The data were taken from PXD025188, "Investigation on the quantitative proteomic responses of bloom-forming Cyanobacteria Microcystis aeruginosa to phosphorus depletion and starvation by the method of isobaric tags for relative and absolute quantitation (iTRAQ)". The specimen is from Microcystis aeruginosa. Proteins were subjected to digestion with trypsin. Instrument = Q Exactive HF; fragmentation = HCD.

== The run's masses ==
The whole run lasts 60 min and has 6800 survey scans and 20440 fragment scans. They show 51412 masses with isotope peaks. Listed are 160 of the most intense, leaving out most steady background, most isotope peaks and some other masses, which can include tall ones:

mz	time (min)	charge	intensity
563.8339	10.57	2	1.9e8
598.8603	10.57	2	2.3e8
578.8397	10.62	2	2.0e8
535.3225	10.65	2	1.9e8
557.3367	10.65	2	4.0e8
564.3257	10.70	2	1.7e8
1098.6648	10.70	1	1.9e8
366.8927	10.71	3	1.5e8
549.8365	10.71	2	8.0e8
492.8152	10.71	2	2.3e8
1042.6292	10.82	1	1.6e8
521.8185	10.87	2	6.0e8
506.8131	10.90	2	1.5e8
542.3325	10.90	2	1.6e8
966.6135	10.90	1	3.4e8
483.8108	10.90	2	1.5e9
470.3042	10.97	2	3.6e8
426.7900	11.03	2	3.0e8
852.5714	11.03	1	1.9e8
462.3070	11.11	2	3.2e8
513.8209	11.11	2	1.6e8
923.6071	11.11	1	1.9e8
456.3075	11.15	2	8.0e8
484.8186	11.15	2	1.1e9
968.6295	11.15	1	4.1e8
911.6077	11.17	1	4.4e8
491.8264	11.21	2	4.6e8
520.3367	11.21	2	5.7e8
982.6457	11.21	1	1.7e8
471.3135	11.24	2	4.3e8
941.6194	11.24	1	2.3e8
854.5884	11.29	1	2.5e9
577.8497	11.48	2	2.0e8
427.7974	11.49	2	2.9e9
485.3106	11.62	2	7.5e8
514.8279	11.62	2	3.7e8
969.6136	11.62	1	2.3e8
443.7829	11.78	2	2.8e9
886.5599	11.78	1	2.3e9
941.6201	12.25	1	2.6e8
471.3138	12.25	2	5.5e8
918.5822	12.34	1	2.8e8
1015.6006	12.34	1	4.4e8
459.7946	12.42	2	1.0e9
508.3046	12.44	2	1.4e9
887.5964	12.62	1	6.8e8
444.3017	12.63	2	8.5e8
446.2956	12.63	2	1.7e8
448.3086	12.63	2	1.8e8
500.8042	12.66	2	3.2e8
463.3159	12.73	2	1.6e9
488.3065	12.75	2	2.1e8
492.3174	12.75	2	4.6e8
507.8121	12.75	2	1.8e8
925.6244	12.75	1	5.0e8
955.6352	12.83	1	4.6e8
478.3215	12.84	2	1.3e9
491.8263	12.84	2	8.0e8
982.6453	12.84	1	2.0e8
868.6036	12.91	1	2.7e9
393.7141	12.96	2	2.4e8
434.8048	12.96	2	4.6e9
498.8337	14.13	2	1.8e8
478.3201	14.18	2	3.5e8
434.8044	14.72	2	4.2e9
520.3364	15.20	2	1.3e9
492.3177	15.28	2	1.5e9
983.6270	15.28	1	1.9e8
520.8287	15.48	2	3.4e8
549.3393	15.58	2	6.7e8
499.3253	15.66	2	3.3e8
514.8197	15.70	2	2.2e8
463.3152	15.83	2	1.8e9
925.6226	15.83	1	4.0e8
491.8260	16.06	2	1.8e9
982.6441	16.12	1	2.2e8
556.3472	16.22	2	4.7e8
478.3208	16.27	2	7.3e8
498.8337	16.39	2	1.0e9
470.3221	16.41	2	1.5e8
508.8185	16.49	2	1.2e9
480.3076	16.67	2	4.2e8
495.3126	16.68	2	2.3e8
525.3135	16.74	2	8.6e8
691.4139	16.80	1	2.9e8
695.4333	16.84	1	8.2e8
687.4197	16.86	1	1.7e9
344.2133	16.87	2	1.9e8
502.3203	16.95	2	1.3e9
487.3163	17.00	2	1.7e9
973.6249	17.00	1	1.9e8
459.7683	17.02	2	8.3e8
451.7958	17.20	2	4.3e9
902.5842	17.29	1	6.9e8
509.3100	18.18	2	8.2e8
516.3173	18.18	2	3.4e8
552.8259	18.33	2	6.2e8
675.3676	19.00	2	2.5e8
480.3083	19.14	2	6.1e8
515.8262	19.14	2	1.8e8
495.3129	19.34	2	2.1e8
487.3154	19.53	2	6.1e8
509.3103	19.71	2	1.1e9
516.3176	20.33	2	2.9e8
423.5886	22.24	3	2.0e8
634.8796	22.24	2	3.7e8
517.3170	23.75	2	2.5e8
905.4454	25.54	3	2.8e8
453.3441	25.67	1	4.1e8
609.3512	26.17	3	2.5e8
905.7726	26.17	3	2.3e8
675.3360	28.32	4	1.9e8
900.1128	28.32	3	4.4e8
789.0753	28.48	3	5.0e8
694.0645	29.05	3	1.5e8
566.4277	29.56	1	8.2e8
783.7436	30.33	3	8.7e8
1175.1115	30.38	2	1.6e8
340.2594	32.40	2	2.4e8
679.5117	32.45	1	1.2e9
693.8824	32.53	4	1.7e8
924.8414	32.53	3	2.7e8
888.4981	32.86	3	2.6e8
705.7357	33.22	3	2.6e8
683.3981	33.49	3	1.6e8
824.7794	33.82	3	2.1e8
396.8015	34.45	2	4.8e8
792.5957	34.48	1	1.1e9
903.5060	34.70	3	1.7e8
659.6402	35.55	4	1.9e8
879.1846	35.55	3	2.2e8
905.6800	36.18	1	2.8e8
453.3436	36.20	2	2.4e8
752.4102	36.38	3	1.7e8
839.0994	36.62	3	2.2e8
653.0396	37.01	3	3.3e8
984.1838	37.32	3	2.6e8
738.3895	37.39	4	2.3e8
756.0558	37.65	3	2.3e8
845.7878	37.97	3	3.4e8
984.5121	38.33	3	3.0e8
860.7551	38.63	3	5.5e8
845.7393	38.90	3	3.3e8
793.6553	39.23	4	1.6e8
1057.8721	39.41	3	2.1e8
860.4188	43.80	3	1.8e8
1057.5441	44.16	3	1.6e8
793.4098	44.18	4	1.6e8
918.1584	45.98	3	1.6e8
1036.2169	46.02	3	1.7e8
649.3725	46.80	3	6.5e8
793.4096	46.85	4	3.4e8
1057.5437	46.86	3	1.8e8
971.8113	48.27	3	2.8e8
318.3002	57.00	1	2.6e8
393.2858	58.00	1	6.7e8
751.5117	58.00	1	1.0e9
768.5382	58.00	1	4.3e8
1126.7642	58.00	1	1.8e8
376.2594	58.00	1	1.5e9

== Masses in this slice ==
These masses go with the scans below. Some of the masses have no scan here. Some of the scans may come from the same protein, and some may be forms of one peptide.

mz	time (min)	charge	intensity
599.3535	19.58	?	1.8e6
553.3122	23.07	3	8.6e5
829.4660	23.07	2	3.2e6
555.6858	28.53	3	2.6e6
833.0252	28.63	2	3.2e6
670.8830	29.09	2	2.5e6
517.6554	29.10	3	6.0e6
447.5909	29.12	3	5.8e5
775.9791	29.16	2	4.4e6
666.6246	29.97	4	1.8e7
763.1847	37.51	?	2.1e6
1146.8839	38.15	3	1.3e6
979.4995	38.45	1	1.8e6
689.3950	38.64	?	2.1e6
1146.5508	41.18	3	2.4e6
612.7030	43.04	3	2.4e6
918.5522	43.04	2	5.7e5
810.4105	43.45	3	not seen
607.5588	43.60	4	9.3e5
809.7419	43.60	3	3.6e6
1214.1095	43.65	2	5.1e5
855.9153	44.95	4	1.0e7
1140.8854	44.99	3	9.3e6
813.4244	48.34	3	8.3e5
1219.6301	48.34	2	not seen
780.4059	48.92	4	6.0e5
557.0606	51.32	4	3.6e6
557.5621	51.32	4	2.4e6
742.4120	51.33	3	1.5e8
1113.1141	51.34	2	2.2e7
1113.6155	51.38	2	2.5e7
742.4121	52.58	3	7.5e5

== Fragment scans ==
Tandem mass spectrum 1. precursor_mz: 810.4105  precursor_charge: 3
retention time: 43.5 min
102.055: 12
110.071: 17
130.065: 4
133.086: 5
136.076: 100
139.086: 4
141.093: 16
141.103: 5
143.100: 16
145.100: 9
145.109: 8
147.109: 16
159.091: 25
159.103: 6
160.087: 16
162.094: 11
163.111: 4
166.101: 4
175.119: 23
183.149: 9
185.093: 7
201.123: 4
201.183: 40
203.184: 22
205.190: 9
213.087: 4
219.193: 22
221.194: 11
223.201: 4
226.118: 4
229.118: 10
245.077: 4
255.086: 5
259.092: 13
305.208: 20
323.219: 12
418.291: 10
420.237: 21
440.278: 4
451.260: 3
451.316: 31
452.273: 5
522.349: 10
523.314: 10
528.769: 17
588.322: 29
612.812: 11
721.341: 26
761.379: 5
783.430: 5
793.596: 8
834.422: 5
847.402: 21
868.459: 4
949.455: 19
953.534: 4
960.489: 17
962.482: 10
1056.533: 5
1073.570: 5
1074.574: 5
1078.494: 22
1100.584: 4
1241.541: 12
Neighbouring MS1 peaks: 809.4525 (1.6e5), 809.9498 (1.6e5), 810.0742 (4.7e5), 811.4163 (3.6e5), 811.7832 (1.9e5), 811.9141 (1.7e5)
Assignment: [iTRAQ8plex]-DWDIDEYLILSGDHLYR selected as M+2 (0.99)
Protein: Glucose-1-phosphate adenylyltransferase (glgC, B0JJI5)
Peak assignments: y1 175.119; y3 451.260; y4 588.322; y7 847.402; y8 960.489; y9 1073.570; b1 420.237; b3 721.341; b4 834.422; b5 949.455; b6 1078.494; b7 1241.541; y9-NH3 1056.533; y9-NH3^2 528.769; LS internal 201.123; DI internal 229.118; DE internal 245.077; Imm-E 102.055; Imm-H 110.071; Imm-Y 136.076; Imm-W 159.091; y9 M+1 1074.574

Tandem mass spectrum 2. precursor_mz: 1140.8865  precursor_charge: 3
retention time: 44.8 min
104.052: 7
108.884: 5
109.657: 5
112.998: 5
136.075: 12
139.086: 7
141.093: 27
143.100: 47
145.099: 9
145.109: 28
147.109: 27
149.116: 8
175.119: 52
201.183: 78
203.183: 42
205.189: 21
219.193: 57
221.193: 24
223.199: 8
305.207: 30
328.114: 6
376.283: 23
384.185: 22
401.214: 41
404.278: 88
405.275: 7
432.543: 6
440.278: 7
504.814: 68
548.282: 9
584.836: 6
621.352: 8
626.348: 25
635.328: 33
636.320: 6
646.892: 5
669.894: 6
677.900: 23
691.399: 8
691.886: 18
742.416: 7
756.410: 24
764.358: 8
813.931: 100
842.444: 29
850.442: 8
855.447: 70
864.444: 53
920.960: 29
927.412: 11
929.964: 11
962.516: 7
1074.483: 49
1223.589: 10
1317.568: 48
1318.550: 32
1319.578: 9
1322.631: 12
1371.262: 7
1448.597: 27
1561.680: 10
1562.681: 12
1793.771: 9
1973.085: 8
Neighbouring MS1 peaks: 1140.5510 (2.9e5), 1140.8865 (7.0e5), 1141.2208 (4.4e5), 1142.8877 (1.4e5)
Assignment: [iTRAQ8plex]-VGK[iTRAQ8plex]DC[Carbamidomethyl]TIEDTMLMGADFYESFPER selected as M+1 (0.99)
Protein: Glucose-1-phosphate adenylyltransferase (glgC, B0JJI5)
Peak assignments: y1 175.119; y3 401.214; y4 548.282; y6 764.358; y7 927.412; y8 1074.483; y11 1317.568; y12 1448.597; y13 1561.680; y15 1793.771; b1 404.278; b4^2 504.814; b5^2 584.836; b7^2 691.886; b8^2 756.410; b9^2 813.931; b10^2 864.444; b11^2 929.964; y3-NH3 384.185; b6-H2O^2 626.348; b10-H2O^2 855.447; b11-H2O^2 920.960; a1 376.283; Imm-M 104.052; Imm-Y 136.075; tag ion 305.207; y13 M+1 1562.681

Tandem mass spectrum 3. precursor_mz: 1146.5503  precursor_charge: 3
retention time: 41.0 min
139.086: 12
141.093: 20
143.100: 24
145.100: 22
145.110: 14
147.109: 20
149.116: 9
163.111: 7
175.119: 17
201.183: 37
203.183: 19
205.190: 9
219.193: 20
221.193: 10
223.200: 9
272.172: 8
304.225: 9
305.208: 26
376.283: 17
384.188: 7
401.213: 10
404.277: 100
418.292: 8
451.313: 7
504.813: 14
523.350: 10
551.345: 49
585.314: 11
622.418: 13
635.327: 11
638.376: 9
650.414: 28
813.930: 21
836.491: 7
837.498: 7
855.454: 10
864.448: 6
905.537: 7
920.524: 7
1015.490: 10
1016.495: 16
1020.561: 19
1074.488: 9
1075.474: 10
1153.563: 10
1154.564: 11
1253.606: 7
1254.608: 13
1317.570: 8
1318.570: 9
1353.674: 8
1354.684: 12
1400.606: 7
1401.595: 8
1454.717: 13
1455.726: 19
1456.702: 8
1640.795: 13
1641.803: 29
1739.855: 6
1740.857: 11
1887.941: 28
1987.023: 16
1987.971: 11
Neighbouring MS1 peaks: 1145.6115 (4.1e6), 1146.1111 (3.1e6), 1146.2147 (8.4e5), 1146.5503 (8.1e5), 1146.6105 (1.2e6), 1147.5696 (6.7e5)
Assignment: [iTRAQ8plex]-VGK[iTRAQ8plex]DC[Carbamidomethyl]TIEDTMLM[Oxidation]GADFYESFPER selected as M+2 (0.60); or [iTRAQ8plex]-VGK[iTRAQ8plex]DC[Carbamidomethyl]TIEDTM[Oxidation]LMGADFYESFPER selected as M+2 (0.30)
Positional isomers that this scan does not fully resolve.
Protein: Glucose-1-phosphate adenylyltransferase (glgC, B0JJI5)
Peak assignments for the first candidate: y1 175.119; y3 401.213; y8 1074.488; y11 1317.570; b1 404.277; b4^2 504.813; b9^2 813.930; b10^2 864.448; y3-NH3 384.188; y12-CH4SO 1400.606; y18-NH3^2 1075.474; b10-H2O^2 855.454; a1 376.283; y11 M+1 1318.570

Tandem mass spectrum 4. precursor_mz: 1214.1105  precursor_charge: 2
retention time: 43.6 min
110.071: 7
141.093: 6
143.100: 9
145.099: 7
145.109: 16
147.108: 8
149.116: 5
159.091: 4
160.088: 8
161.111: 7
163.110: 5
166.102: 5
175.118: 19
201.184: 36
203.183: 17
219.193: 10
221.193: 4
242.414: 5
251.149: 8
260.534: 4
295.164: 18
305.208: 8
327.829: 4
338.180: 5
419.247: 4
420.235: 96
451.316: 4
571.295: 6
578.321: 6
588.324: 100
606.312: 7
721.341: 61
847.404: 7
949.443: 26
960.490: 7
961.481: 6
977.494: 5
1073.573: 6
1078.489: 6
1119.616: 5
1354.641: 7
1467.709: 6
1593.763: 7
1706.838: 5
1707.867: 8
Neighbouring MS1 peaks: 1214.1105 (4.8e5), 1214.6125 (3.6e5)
Assignment: [iTRAQ8plex]-DWDIDEYLILSGDHLYR (0.99)
Protein: Glucose-1-phosphate adenylyltransferase (glgC, B0JJI5)
Peak assignments: y1 175.118; y2 338.180; y4 588.324; y7 847.404; y8 960.490; y9 1073.573; y13 1593.763; b1 420.235; b2 606.312; b3 721.341; b5 949.443; b6 1078.489; b8 1354.641; b9 1467.709; y4-NH3 571.295; b12-H2O 1706.838; a2 578.321; HL internal 251.149; Imm-H 110.071; Imm-W 159.091; tag ion 305.208

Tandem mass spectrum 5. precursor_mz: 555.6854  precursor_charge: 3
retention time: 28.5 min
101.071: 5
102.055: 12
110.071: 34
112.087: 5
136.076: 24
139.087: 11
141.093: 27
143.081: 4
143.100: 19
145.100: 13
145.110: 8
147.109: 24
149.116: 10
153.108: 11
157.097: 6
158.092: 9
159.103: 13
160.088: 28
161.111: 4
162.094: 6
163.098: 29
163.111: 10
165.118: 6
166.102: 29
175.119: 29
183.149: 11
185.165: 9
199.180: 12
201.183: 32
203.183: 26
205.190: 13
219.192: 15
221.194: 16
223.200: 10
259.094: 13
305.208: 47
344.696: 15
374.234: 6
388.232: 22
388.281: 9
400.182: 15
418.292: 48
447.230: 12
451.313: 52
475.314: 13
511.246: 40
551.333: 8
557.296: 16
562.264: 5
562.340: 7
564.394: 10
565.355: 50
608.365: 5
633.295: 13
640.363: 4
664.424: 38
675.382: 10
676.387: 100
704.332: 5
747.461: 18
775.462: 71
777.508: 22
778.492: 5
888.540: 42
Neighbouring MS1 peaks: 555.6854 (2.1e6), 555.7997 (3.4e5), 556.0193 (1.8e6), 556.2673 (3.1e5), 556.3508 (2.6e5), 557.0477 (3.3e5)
Assignment: [iTRAQ8plex]-IGSNVLIVNK[iTRAQ8plex] (0.99)
Protein: Glucose-1-phosphate adenylyltransferase (glgC, B0JJI5)
Peak assignments: y1 451.313; y2 565.355; y3 664.424; y4 777.508; b1 418.292; b2 475.314; b3 562.340; b4 676.387; b5 775.462; b6 888.540; a5 747.461; tag ion 305.208

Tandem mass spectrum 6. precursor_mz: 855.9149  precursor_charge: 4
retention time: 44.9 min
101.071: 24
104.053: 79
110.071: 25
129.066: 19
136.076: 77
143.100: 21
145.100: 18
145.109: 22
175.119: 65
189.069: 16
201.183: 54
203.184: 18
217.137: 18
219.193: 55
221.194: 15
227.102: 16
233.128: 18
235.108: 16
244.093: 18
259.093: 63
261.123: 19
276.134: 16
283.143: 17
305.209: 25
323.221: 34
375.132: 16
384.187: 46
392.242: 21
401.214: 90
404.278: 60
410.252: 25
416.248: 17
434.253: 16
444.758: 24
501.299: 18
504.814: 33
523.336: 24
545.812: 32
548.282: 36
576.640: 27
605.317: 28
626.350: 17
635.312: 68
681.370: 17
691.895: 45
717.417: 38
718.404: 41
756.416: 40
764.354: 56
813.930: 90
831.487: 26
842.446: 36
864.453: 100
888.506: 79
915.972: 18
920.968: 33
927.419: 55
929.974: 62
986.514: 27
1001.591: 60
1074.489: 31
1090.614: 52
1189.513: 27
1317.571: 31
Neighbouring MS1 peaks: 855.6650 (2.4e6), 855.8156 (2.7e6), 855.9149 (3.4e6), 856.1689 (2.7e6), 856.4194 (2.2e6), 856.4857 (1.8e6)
Assignment: [iTRAQ8plex]-VGK[iTRAQ8plex]DC[Carbamidomethyl]TIEDTMLMGADFYESFPER selected as M+1 (0.99)
Protein: Glucose-1-phosphate adenylyltransferase (glgC, B0JJI5)
Peak assignments: y1 175.119; y3 401.214; y4 548.282; y5 635.312; y6 764.354; y7 927.419; y8 1074.489; y9 1189.513; y11 1317.571; b1 404.278; b4^2 504.814; b7^2 691.895; b8^2 756.416; b9^2 813.930; b10^2 864.453; b11^2 929.974; b12^2 986.514; y3-NH3 384.187; b6-H2O^2 626.350; b11-H2O^2 920.968; GA-CO internal 101.071; GA internal 129.066; MG internal 189.069; PE internal 227.102; SF internal 235.108; GAD internal 244.093; MGAD internal 375.132; Imm-M 104.053; Imm-Y 136.076; tag ion 305.209

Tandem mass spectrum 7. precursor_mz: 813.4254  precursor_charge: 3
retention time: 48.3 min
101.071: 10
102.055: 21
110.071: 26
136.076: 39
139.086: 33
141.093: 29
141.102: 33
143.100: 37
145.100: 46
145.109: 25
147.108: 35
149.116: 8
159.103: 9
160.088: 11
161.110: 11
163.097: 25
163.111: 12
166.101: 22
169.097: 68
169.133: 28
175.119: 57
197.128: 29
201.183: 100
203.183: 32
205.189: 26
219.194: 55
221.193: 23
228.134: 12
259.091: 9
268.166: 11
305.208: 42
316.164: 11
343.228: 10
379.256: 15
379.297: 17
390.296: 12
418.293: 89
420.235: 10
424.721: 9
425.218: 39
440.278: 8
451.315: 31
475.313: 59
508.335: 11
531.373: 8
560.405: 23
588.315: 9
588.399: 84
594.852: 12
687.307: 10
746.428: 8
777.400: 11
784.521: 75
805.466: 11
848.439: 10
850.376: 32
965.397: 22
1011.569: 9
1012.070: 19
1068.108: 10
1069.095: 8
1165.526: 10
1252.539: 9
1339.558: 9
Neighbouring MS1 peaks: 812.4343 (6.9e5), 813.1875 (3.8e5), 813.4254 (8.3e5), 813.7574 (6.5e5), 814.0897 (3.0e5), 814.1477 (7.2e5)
Assignment: [iTRAQ8plex]-LGIPVPAFSSSLDYFDSYR (0.99)
Protein: 6-phosphogluconate dehydrogenase, decarboxylating (MAE_15220, B0JV10)
Peak assignments: y1 175.119; y3 425.218; y5 687.307; y6 850.376; y7 965.397; y9 1165.526; y10 1252.539; y11 1339.558; b1 418.293; b2 475.313; b3 588.399; b5 784.521; a1 390.296; a3 560.405; GIP internal 268.166; PAF internal 316.164; Imm-Y 136.076

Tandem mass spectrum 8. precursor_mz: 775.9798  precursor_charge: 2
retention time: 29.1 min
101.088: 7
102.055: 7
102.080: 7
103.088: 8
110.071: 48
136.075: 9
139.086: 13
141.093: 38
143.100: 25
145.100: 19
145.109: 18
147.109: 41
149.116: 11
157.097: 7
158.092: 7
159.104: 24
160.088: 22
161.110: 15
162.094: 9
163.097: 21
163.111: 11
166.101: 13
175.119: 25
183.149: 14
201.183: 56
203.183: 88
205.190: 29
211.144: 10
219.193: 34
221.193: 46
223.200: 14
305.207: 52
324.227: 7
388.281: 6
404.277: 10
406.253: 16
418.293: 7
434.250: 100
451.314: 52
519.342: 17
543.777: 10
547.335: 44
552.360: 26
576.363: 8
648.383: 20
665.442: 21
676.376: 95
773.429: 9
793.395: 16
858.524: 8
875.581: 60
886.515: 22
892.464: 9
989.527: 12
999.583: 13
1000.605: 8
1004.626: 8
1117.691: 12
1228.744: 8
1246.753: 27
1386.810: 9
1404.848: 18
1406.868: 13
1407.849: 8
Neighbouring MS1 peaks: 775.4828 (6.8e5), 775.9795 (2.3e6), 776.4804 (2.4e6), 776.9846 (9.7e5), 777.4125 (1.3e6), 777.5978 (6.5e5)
Assignment: [iTRAQ8plex]-ELEPILTK[iTRAQ8plex] (0.99)
Protein: 6-phosphogluconate dehydrogenase, decarboxylating (MAE_15220, B0JV10)
Peak assignments: y1 451.314; y2 552.360; y3 665.442; y5 875.581; y6 1004.626; y7 1117.691; b1 434.250; b2 547.335; b3 676.376; b4 773.429; b5 886.515; b6 999.583; a1 406.253; a2 519.342; a3 648.383; PIL internal 324.227; Imm-E 102.055

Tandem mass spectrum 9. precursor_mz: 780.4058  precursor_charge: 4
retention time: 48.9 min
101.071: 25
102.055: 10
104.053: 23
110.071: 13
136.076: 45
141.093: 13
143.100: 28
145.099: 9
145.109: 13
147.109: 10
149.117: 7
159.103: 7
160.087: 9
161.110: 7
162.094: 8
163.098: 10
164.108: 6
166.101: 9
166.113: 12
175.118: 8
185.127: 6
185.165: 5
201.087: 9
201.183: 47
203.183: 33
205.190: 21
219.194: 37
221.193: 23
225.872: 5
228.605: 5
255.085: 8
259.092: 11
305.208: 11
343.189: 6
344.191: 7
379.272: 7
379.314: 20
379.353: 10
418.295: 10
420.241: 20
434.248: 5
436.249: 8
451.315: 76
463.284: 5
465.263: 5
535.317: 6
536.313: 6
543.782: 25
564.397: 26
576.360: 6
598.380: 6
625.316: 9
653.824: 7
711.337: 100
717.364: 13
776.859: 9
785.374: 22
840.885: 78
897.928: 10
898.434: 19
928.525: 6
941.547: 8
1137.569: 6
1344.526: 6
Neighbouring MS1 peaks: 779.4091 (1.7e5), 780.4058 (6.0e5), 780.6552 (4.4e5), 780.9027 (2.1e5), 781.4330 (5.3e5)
Assignment: [iTRAQ8plex]-MVHN[Deamidated]GIEYGDMQLIAEAYDVLK[iTRAQ8plex] (0.95)
Protein: 6-phosphogluconate dehydrogenase, decarboxylating (MAE_15220, B0JV10)
Peak assignments: y1 451.315; y2 564.397; y5 941.547; b1 436.249; b2 535.317; b7^2 543.782; b8^2 625.316; b9^2 653.824; b10^2 711.337; b11^2 776.859; b12^2 840.885; IA internal 185.127; AE internal 201.087; Imm-Q 101.071; Imm-E 102.055; Imm-M 104.053; Imm-H 110.071; Imm-Y 136.076

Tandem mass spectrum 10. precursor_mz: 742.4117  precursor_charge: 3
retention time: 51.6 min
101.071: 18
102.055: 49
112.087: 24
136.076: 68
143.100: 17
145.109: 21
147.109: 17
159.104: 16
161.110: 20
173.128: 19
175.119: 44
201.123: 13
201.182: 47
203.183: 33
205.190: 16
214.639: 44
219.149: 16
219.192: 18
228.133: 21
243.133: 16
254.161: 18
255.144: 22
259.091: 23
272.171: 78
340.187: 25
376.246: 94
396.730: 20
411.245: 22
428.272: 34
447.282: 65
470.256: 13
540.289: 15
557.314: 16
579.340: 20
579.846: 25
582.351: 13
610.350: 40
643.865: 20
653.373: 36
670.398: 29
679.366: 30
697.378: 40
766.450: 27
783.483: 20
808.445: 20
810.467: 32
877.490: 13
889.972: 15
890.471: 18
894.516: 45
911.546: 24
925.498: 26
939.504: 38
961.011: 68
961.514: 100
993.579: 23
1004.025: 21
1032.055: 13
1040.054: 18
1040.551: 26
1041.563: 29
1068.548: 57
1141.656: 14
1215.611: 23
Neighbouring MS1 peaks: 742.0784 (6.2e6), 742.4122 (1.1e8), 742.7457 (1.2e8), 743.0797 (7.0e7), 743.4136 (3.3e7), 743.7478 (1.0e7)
Assignment: [iTRAQ8plex]-AAYSLEEFVQILERPR (0.99)
Protein: 6-phosphogluconate dehydrogenase, decarboxylating (MAE_15220, B0JV10)
Peak assignments: y1 175.119; y2 272.171; y3 428.272; y3^2 214.639; y4 557.314; y5 670.398; y6 783.483; y7 911.546; y9^2 579.340; y10^2 643.865; y13^2 808.445; y14^2 889.972; y15^2 925.498; b1 376.246; b2 447.282; b3 610.350; b4 697.378; b5 810.467; b6 939.504; b7 1068.548; b8 1215.611; y2-H2O 254.161; y2-NH3 255.144; y3-NH3 411.245; y4-NH3 540.289; y5-NH3 653.373; y6-NH3 766.450; y7-NH3 894.516; y8-NH3 993.579; b4-H2O 679.366; a3 582.351; a7 1040.551; SL-CO internal 173.128; SL internal 201.123; VQ internal 228.133; LE internal 243.133; EE internal 259.091; Imm-Q 101.071; Imm-E 102.055; Imm-R-NH3 112.087; Imm-Y 136.076; y9^2 M+1 579.846; y14^2 M+1 890.471; a7 M+1 1041.563

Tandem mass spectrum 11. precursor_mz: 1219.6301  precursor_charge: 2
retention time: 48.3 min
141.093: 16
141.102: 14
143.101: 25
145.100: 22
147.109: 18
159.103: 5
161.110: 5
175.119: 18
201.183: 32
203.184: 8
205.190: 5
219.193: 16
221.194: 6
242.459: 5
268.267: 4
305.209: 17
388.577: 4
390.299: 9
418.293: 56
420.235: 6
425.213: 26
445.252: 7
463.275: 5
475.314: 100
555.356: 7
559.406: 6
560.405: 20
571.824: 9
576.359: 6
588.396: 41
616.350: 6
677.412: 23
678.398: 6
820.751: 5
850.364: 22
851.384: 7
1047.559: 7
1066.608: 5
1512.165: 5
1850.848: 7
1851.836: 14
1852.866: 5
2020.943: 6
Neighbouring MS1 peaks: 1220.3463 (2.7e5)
The same neutral mass as scan 7, at another charge and at about the same time. Recurring here: scan 7's b1, b2, b3, y1, y3 and y6.
Assignment: [iTRAQ8plex]-LGIPVPAFSSSLDYFDSYR (0.90)
Protein: 6-phosphogluconate dehydrogenase, decarboxylating (MAE_15220, B0JV10)
Peak assignments: y1 175.119; y3 425.213; y6 850.364; y16 1850.848; y18 2020.943; b1 418.293; b2 475.314; b3 588.396; a1 390.299; a3 560.405; tag ion 305.209; y16 M+1 1851.836

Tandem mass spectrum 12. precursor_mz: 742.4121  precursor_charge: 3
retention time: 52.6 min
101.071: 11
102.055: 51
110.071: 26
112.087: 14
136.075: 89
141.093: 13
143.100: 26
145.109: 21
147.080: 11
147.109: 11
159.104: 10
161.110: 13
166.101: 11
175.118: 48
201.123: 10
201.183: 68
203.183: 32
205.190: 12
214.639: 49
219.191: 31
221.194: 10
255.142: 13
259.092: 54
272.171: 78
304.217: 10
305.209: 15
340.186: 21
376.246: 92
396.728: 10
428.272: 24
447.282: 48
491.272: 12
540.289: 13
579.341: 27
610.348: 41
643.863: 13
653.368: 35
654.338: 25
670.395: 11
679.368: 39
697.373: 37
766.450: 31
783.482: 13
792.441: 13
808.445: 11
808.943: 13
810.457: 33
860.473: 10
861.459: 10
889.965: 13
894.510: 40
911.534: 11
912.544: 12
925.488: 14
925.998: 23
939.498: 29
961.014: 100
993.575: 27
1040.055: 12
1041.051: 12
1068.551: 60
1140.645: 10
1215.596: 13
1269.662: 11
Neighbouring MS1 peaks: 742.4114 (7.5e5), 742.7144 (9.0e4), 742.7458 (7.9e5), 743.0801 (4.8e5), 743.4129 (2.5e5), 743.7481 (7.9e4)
The same precursor as scan 10. Shared peaks include that scan's y5, y6, y7, y9^2, y10^2, y13^2, y14^2 and y15^2.
Assignment: [iTRAQ8plex]-AAYSLEEFVQILERPR (0.99)
Protein: 6-phosphogluconate dehydrogenase, decarboxylating (MAE_15220, B0JV10)
Peak assignments: y1 175.118; y2 272.171; y3 428.272; y3^2 214.639; y5 670.395; y6 783.482; y7 911.534; y9^2 579.341; y10^2 643.863; y13^2 808.445; y14^2 889.965; y15^2 925.488; b1 376.246; b2 447.282; b3 610.348; b4 697.373; b5 810.457; b6 939.498; b7 1068.551; b8 1215.596; y2-NH3 255.142; y4-NH3 540.289; y5-NH3 653.368; y6-NH3 766.450; y7-NH3 894.510; y8-NH3 993.575; y9-NH3 1140.645; y10-NH3 1269.662; b4-H2O 679.368; b5-H2O 792.441; SL internal 201.123; EE internal 259.092; Imm-Q 101.071; Imm-E 102.055; Imm-R-NH3 112.087; Imm-Y 136.075; tag ion 305.209; y13^2 M+1 808.943; y7 M+1 912.544; y15^2 M+1 925.998

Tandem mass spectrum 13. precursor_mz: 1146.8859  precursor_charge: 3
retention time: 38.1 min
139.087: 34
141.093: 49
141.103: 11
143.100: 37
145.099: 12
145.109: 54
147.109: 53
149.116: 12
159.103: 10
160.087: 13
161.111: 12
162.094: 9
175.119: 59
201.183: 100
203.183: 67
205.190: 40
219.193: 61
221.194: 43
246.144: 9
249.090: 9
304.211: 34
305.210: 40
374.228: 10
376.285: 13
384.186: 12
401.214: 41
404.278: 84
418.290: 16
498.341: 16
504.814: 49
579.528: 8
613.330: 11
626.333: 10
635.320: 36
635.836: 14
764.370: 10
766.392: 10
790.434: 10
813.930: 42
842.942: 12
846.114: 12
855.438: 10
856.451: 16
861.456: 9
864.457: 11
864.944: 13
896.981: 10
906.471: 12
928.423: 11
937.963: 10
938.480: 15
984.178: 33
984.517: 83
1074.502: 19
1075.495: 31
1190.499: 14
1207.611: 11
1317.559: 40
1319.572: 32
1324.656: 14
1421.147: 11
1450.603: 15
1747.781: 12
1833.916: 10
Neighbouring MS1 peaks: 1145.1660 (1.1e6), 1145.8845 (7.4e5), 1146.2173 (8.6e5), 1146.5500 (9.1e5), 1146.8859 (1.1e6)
Assignment: [iTRAQ8plex]-VGK[iTRAQ8plex]DC[Carbamidomethyl]TIEDTMLM[Oxidation]GADFYESFPER selected as M+3 (0.45); or [iTRAQ8plex]-VGK[iTRAQ8plex]DC[Carbamidomethyl]TIEDTM[Oxidation]LMGADFYESFPER selected as M+3 (0.45)
Positional isomers that this scan does not fully resolve.
Protein: Glucose-1-phosphate adenylyltransferase (glgC, B0JJI5)
Peak assignments for the first candidate: y1 175.119; y3 401.214; y5 635.320; y6 764.370; y8 1074.502; y11 1317.559; b1 404.278; b4^2 504.814; b9^2 813.930; b10^2 864.457; y3-NH3 384.186; b10-H2O^2 855.438; a1 376.285; tag ion 305.210

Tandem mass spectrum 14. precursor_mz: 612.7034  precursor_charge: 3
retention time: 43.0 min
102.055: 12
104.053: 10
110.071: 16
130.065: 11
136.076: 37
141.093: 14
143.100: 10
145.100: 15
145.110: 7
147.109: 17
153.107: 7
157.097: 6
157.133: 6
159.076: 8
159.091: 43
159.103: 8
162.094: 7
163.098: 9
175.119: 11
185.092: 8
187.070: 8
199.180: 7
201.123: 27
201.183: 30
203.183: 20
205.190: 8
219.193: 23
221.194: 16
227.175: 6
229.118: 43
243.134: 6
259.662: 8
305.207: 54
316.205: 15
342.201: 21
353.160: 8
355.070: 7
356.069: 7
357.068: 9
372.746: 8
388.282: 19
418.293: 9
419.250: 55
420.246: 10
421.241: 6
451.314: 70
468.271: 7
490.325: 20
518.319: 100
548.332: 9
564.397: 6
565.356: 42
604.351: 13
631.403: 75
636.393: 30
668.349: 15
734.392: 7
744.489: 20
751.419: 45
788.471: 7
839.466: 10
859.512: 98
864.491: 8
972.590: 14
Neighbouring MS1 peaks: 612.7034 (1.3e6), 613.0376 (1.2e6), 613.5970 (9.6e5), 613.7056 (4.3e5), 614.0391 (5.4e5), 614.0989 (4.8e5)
Assignment: [iTRAQ8plex]-NVLIDLLDANK[iTRAQ8plex] (0.99)
Protein: Glucose-1-phosphate adenylyltransferase (glgC, B0JJI5)
Peak assignments: y1 451.314; y2 565.356; y3 636.393; y4 751.419; b1 419.250; b2 518.319; b3 631.403; b4 744.489; b5 859.512; b6 972.590; y2-NH3 548.332; y4-NH3 734.392; a2 490.325; DA-CO internal 159.076; DA internal 187.070; LI-CO internal 199.180; ID-CO internal 201.123; LI internal 227.175; ID internal 229.118; LID internal 342.201

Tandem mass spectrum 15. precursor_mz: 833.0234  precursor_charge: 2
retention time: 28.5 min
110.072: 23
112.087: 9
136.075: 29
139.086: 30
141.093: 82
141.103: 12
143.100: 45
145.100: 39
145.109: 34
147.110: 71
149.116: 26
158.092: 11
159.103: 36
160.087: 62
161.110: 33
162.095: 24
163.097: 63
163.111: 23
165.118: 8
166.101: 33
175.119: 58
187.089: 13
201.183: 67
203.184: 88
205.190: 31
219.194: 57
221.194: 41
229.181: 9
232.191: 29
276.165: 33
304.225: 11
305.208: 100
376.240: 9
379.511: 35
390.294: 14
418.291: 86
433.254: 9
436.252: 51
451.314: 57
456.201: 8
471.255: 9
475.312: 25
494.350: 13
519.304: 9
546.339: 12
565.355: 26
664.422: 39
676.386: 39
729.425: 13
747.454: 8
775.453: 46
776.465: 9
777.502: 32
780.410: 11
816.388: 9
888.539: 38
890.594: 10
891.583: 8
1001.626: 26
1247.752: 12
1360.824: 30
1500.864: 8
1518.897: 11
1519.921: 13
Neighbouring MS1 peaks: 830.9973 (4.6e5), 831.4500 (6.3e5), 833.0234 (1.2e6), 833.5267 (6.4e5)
The same neutral mass as scan 5, in a different charge state and at about the same time. Shared peaks include scan 5's b2, b4, b5, b6, y1, y2, y3 and y4.
Assignment: [iTRAQ8plex]-IGSNVLIVNK[iTRAQ8plex] (0.99)
Protein: Glucose-1-phosphate adenylyltransferase (glgC, B0JJI5)
Peak assignments: y1 451.314; y2 565.355; y3 664.422; y4 777.502; y5 890.594; y9 1247.752; b1 418.291; b2 475.312; b4 676.386; b5 775.453; b6 888.539; b7 1001.626; a1 390.294; a5 747.454; tag ion 305.208

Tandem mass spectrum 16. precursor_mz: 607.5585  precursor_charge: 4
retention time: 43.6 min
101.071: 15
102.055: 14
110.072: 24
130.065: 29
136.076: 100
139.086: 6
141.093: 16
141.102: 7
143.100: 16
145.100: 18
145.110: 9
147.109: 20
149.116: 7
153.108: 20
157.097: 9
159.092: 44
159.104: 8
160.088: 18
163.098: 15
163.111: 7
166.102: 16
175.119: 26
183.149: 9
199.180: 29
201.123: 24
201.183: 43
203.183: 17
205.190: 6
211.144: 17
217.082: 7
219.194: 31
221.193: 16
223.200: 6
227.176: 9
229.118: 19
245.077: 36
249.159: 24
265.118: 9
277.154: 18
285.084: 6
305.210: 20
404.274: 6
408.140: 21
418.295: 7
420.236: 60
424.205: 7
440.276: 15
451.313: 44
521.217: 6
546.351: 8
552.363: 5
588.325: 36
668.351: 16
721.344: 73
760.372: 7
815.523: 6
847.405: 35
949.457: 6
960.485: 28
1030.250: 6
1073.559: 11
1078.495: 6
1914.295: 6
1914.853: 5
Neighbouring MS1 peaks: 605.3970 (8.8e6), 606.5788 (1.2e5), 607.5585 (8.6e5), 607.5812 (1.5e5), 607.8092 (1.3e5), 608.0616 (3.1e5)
The same neutral mass as scan 4, in a different charge state and at about the same time. Shared peaks include that scan's b3, b5, b6, y1, y4, y7, y8 and y9.
Assignment: [iTRAQ8plex]-DWDIDEYLILSGDHLYR (0.99)
Protein: Glucose-1-phosphate adenylyltransferase (glgC, B0JJI5)
Peak assignments: y1 175.119; y4 588.325; y6 760.372; y7 847.405; y7^2 424.205; y8 960.485; y9 1073.559; b1 420.236; b3 721.344; b5 949.457; b6 1078.495; DEY internal 408.140; Imm-E 102.055; Imm-H 110.072; Imm-Y 136.076; Imm-W 159.092; tag ion 305.210

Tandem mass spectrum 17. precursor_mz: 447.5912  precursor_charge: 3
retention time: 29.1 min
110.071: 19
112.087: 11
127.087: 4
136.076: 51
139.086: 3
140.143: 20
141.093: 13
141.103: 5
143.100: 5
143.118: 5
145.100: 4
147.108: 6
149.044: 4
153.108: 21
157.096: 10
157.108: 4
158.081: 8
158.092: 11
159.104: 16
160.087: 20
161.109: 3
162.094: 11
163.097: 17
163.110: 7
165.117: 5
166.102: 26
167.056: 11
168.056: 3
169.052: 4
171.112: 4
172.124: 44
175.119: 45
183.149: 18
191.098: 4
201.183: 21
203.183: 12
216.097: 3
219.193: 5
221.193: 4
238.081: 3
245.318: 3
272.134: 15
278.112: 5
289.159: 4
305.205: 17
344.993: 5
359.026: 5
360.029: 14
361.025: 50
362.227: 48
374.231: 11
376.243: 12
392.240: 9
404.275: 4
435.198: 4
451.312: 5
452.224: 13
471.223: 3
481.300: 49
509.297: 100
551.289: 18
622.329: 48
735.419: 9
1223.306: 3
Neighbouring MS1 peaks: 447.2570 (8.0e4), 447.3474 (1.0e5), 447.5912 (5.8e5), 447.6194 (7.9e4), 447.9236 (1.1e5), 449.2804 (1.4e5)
Assignment: [iTRAQ8plex]-GFPIAVYNR (0.99)
Protein: 6-phosphogluconate dehydrogenase, decarboxylating (MAE_15220, B0JV10)
Peak assignments: y1 175.119; y2 289.159; y3 452.224; y4 551.289; y5 622.329; y6 735.419; b1 362.227; b2 509.297; y1-H2O 157.108; y1-NH3 158.092; y2-NH3 272.134; y3-NH3 435.198; a2 481.300; AV-CO internal 143.118; AV internal 171.112; YN internal 278.112; Imm-R-NH3 112.087; Imm-Y 136.076

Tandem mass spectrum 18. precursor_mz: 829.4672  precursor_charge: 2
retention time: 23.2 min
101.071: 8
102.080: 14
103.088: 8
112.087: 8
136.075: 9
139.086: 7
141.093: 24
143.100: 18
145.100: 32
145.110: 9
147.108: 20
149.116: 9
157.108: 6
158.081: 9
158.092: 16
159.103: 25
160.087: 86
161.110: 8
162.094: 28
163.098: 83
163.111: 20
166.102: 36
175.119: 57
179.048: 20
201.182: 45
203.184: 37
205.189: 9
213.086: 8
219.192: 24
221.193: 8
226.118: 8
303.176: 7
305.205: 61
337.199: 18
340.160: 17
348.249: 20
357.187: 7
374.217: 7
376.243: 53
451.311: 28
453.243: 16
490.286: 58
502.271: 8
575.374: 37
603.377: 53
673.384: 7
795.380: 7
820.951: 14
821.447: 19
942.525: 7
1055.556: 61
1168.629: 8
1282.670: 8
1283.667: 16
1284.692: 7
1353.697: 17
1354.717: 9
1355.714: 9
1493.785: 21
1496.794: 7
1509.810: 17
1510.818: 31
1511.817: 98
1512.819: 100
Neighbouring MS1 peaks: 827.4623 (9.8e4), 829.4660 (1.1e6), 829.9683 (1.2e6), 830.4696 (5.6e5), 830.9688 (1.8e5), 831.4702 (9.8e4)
Assignment: [iTRAQ8plex]-ANLPQNLTQAQR (0.99)
Protein: 6-phosphogluconate dehydrogenase, decarboxylating (MAE_15220, B0JV10)
Peak assignments: y1 175.119; y2 303.176; y3 374.217; y4 502.271; y9 1055.556; y10 1168.629; y11 1282.670; b1 376.243; b2 490.286; b3 603.377; b6 942.525; y1-H2O 157.108; y1-NH3 158.092; y3-NH3 357.187; a1 348.249; a3 575.374; parent-NH3^2 820.951; PQN internal 340.160; NLPQ internal 453.243; Imm-Q 101.071; Imm-R-NH3 112.087; parent-NH3^2 M+1 821.447

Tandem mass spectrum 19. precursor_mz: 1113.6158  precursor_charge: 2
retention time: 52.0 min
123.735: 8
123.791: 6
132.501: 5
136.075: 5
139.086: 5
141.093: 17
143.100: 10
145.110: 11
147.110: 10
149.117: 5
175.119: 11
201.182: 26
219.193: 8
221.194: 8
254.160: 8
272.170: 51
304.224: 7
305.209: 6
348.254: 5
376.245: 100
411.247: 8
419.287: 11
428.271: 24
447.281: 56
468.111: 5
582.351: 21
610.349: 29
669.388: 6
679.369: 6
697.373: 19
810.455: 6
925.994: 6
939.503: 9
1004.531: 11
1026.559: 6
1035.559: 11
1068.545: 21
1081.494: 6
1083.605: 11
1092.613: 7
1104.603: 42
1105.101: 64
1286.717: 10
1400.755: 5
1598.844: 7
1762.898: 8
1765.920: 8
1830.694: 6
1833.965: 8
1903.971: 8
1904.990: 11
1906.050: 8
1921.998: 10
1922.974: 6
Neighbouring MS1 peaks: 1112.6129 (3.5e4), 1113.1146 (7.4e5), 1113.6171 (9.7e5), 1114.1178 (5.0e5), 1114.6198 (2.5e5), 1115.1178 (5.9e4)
Assignment: [iTRAQ8plex]-AAYSLEEFVQILERPR selected as M+1 (0.99)
Protein: 6-phosphogluconate dehydrogenase, decarboxylating (MAE_15220, B0JV10)
Peak assignments: y1 175.119; y2 272.170; y3 428.271; y10 1286.717; b1 376.245; b2 447.281; b3 610.349; b4 697.373; b5 810.455; b6 939.503; b7 1068.545; y2-H2O 254.160; y3-NH3 411.247; y13-NH3 1598.844; b4-H2O 679.369; a1 348.254; a2 419.287; a3 582.351; a4 669.388; parent-NH3^2 1104.603; Imm-Y 136.075; tag ion 305.209; parent-NH3^2 M+1 1105.101

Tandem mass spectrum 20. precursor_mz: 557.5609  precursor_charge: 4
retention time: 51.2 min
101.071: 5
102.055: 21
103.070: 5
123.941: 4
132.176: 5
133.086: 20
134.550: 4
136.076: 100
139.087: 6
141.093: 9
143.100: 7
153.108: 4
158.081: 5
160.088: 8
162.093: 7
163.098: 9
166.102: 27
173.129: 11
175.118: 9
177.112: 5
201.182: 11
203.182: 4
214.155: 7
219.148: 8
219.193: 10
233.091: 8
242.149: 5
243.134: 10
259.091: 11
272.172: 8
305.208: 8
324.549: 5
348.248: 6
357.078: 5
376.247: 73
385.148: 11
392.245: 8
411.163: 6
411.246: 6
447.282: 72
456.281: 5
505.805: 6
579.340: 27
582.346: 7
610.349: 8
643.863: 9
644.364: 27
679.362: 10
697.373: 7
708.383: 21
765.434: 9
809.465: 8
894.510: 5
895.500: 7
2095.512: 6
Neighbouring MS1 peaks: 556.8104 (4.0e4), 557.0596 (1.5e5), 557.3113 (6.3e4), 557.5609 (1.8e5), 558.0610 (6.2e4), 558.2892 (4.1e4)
Assignment: [iTRAQ8plex]-AAYSLEEFVQILERPR selected as M+2 (0.99)
Protein: 6-phosphogluconate dehydrogenase, decarboxylating (MAE_15220, B0JV10)
Peak assignments: y1 175.118; y2 272.172; y6^2 392.245; y7^2 456.281; y8^2 505.805; y9^2 579.340; y10^2 643.863; y11^2 708.383; b1 376.247; b2 447.282; b3 610.349; b4 697.373; y3-NH3 411.246; y7-NH3 894.510; b4-H2O 679.362; a3 582.346; QI-CO internal 214.155; QI internal 242.149; LE internal 243.134; EE internal 259.091; Imm-Q 101.071; Imm-E 102.055; Imm-Y 136.076; y10^2 M+1 644.364

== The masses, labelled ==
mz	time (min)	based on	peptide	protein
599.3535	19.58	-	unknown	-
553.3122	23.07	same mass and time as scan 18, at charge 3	[iTRAQ8plex]-ANLPQNLTQAQR	6-phosphogluconate dehydrogenase, decarboxylating (B0JV10)
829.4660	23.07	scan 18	[iTRAQ8plex]-ANLPQNLTQAQR	6-phosphogluconate dehydrogenase, decarboxylating (B0JV10)
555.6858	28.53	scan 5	[iTRAQ8plex]-IGSNVLIVNK[iTRAQ8plex]	glgC
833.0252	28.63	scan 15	[iTRAQ8plex]-IGSNVLIVNK[iTRAQ8plex]	glgC
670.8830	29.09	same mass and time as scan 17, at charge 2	[iTRAQ8plex]-GFPIAVYNR	6-phosphogluconate dehydrogenase, decarboxylating (B0JV10)
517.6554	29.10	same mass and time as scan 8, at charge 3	[iTRAQ8plex]-ELEPILTK[iTRAQ8plex]	6-phosphogluconate dehydrogenase, decarboxylating (B0JV10)
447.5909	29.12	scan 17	[iTRAQ8plex]-GFPIAVYNR	6-phosphogluconate dehydrogenase, decarboxylating (B0JV10)
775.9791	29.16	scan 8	[iTRAQ8plex]-ELEPILTK[iTRAQ8plex]	6-phosphogluconate dehydrogenase, decarboxylating (B0JV10)
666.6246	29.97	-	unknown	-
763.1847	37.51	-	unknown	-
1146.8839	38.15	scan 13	[iTRAQ8plex]-VGK[iTRAQ8plex]DC[Carbamidomethyl]TIEDTMLM[Oxidation]GADFYESFPER selected as M+3 (site uncertain)	glgC
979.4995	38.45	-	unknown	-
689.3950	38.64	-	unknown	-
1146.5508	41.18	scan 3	[iTRAQ8plex]-VGK[iTRAQ8plex]DC[Carbamidomethyl]TIEDTMLM[Oxidation]GADFYESFPER selected as M+2 (site uncertain)	glgC
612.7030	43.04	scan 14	[iTRAQ8plex]-NVLIDLLDANK[iTRAQ8plex]	glgC
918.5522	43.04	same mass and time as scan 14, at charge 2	[iTRAQ8plex]-NVLIDLLDANK[iTRAQ8plex]	glgC
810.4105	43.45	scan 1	[iTRAQ8plex]-DWDIDEYLILSGDHLYR selected as M+2	glgC
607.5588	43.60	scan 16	[iTRAQ8plex]-DWDIDEYLILSGDHLYR	glgC
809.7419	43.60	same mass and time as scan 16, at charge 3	[iTRAQ8plex]-DWDIDEYLILSGDHLYR	glgC
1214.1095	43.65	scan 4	[iTRAQ8plex]-DWDIDEYLILSGDHLYR	glgC
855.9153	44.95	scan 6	[iTRAQ8plex]-VGK[iTRAQ8plex]DC[Carbamidomethyl]TIEDTMLMGADFYESFPER selected as M+1	glgC
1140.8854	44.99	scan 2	[iTRAQ8plex]-VGK[iTRAQ8plex]DC[Carbamidomethyl]TIEDTMLMGADFYESFPER selected as M+1	glgC
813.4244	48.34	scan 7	[iTRAQ8plex]-LGIPVPAFSSSLDYFDSYR	6-phosphogluconate dehydrogenase, decarboxylating (B0JV10)
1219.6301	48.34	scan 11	[iTRAQ8plex]-LGIPVPAFSSSLDYFDSYR	6-phosphogluconate dehydrogenase, decarboxylating (B0JV10)
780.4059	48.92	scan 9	[iTRAQ8plex]-MVHN[Deamidated]GIEYGDMQLIAEAYDVLK[iTRAQ8plex]	6-phosphogluconate dehydrogenase, decarboxylating (B0JV10)
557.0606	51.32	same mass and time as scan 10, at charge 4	[iTRAQ8plex]-AAYSLEEFVQILERPR	6-phosphogluconate dehydrogenase, decarboxylating (B0JV10)
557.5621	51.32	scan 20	[iTRAQ8plex]-AAYSLEEFVQILERPR selected as M+2	6-phosphogluconate dehydrogenase, decarboxylating (B0JV10)
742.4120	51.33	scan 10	[iTRAQ8plex]-AAYSLEEFVQILERPR	6-phosphogluconate dehydrogenase, decarboxylating (B0JV10)
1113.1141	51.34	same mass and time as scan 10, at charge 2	[iTRAQ8plex]-AAYSLEEFVQILERPR	6-phosphogluconate dehydrogenase, decarboxylating (B0JV10)
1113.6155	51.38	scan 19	[iTRAQ8plex]-AAYSLEEFVQILERPR selected as M+1	6-phosphogluconate dehydrogenase, decarboxylating (B0JV10)
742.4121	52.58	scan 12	[iTRAQ8plex]-AAYSLEEFVQILERPR	6-phosphogluconate dehydrogenase, decarboxylating (B0JV10)

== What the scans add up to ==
- Scans 1, 2, 3, 4, 5, 6, 13, 14, 15 and 16: 4 peptides of Glucose-1-phosphate adenylyltransferase (glgC, B0JJI5). These scans cover residues 113-129, 218-228, 333-356 and 386-395 of its 429 residues.
- Scans 7, 8, 9, 10, 11, 12, 17, 18, 19 and 20: 6 peptides of 6-phosphogluconate dehydrogenase, decarboxylating (MAE_15220, B0JV10). These scans cover residues 26-34, 54-69, 153-160, 185-206, 417-435 and 437-448 of its 475 residues.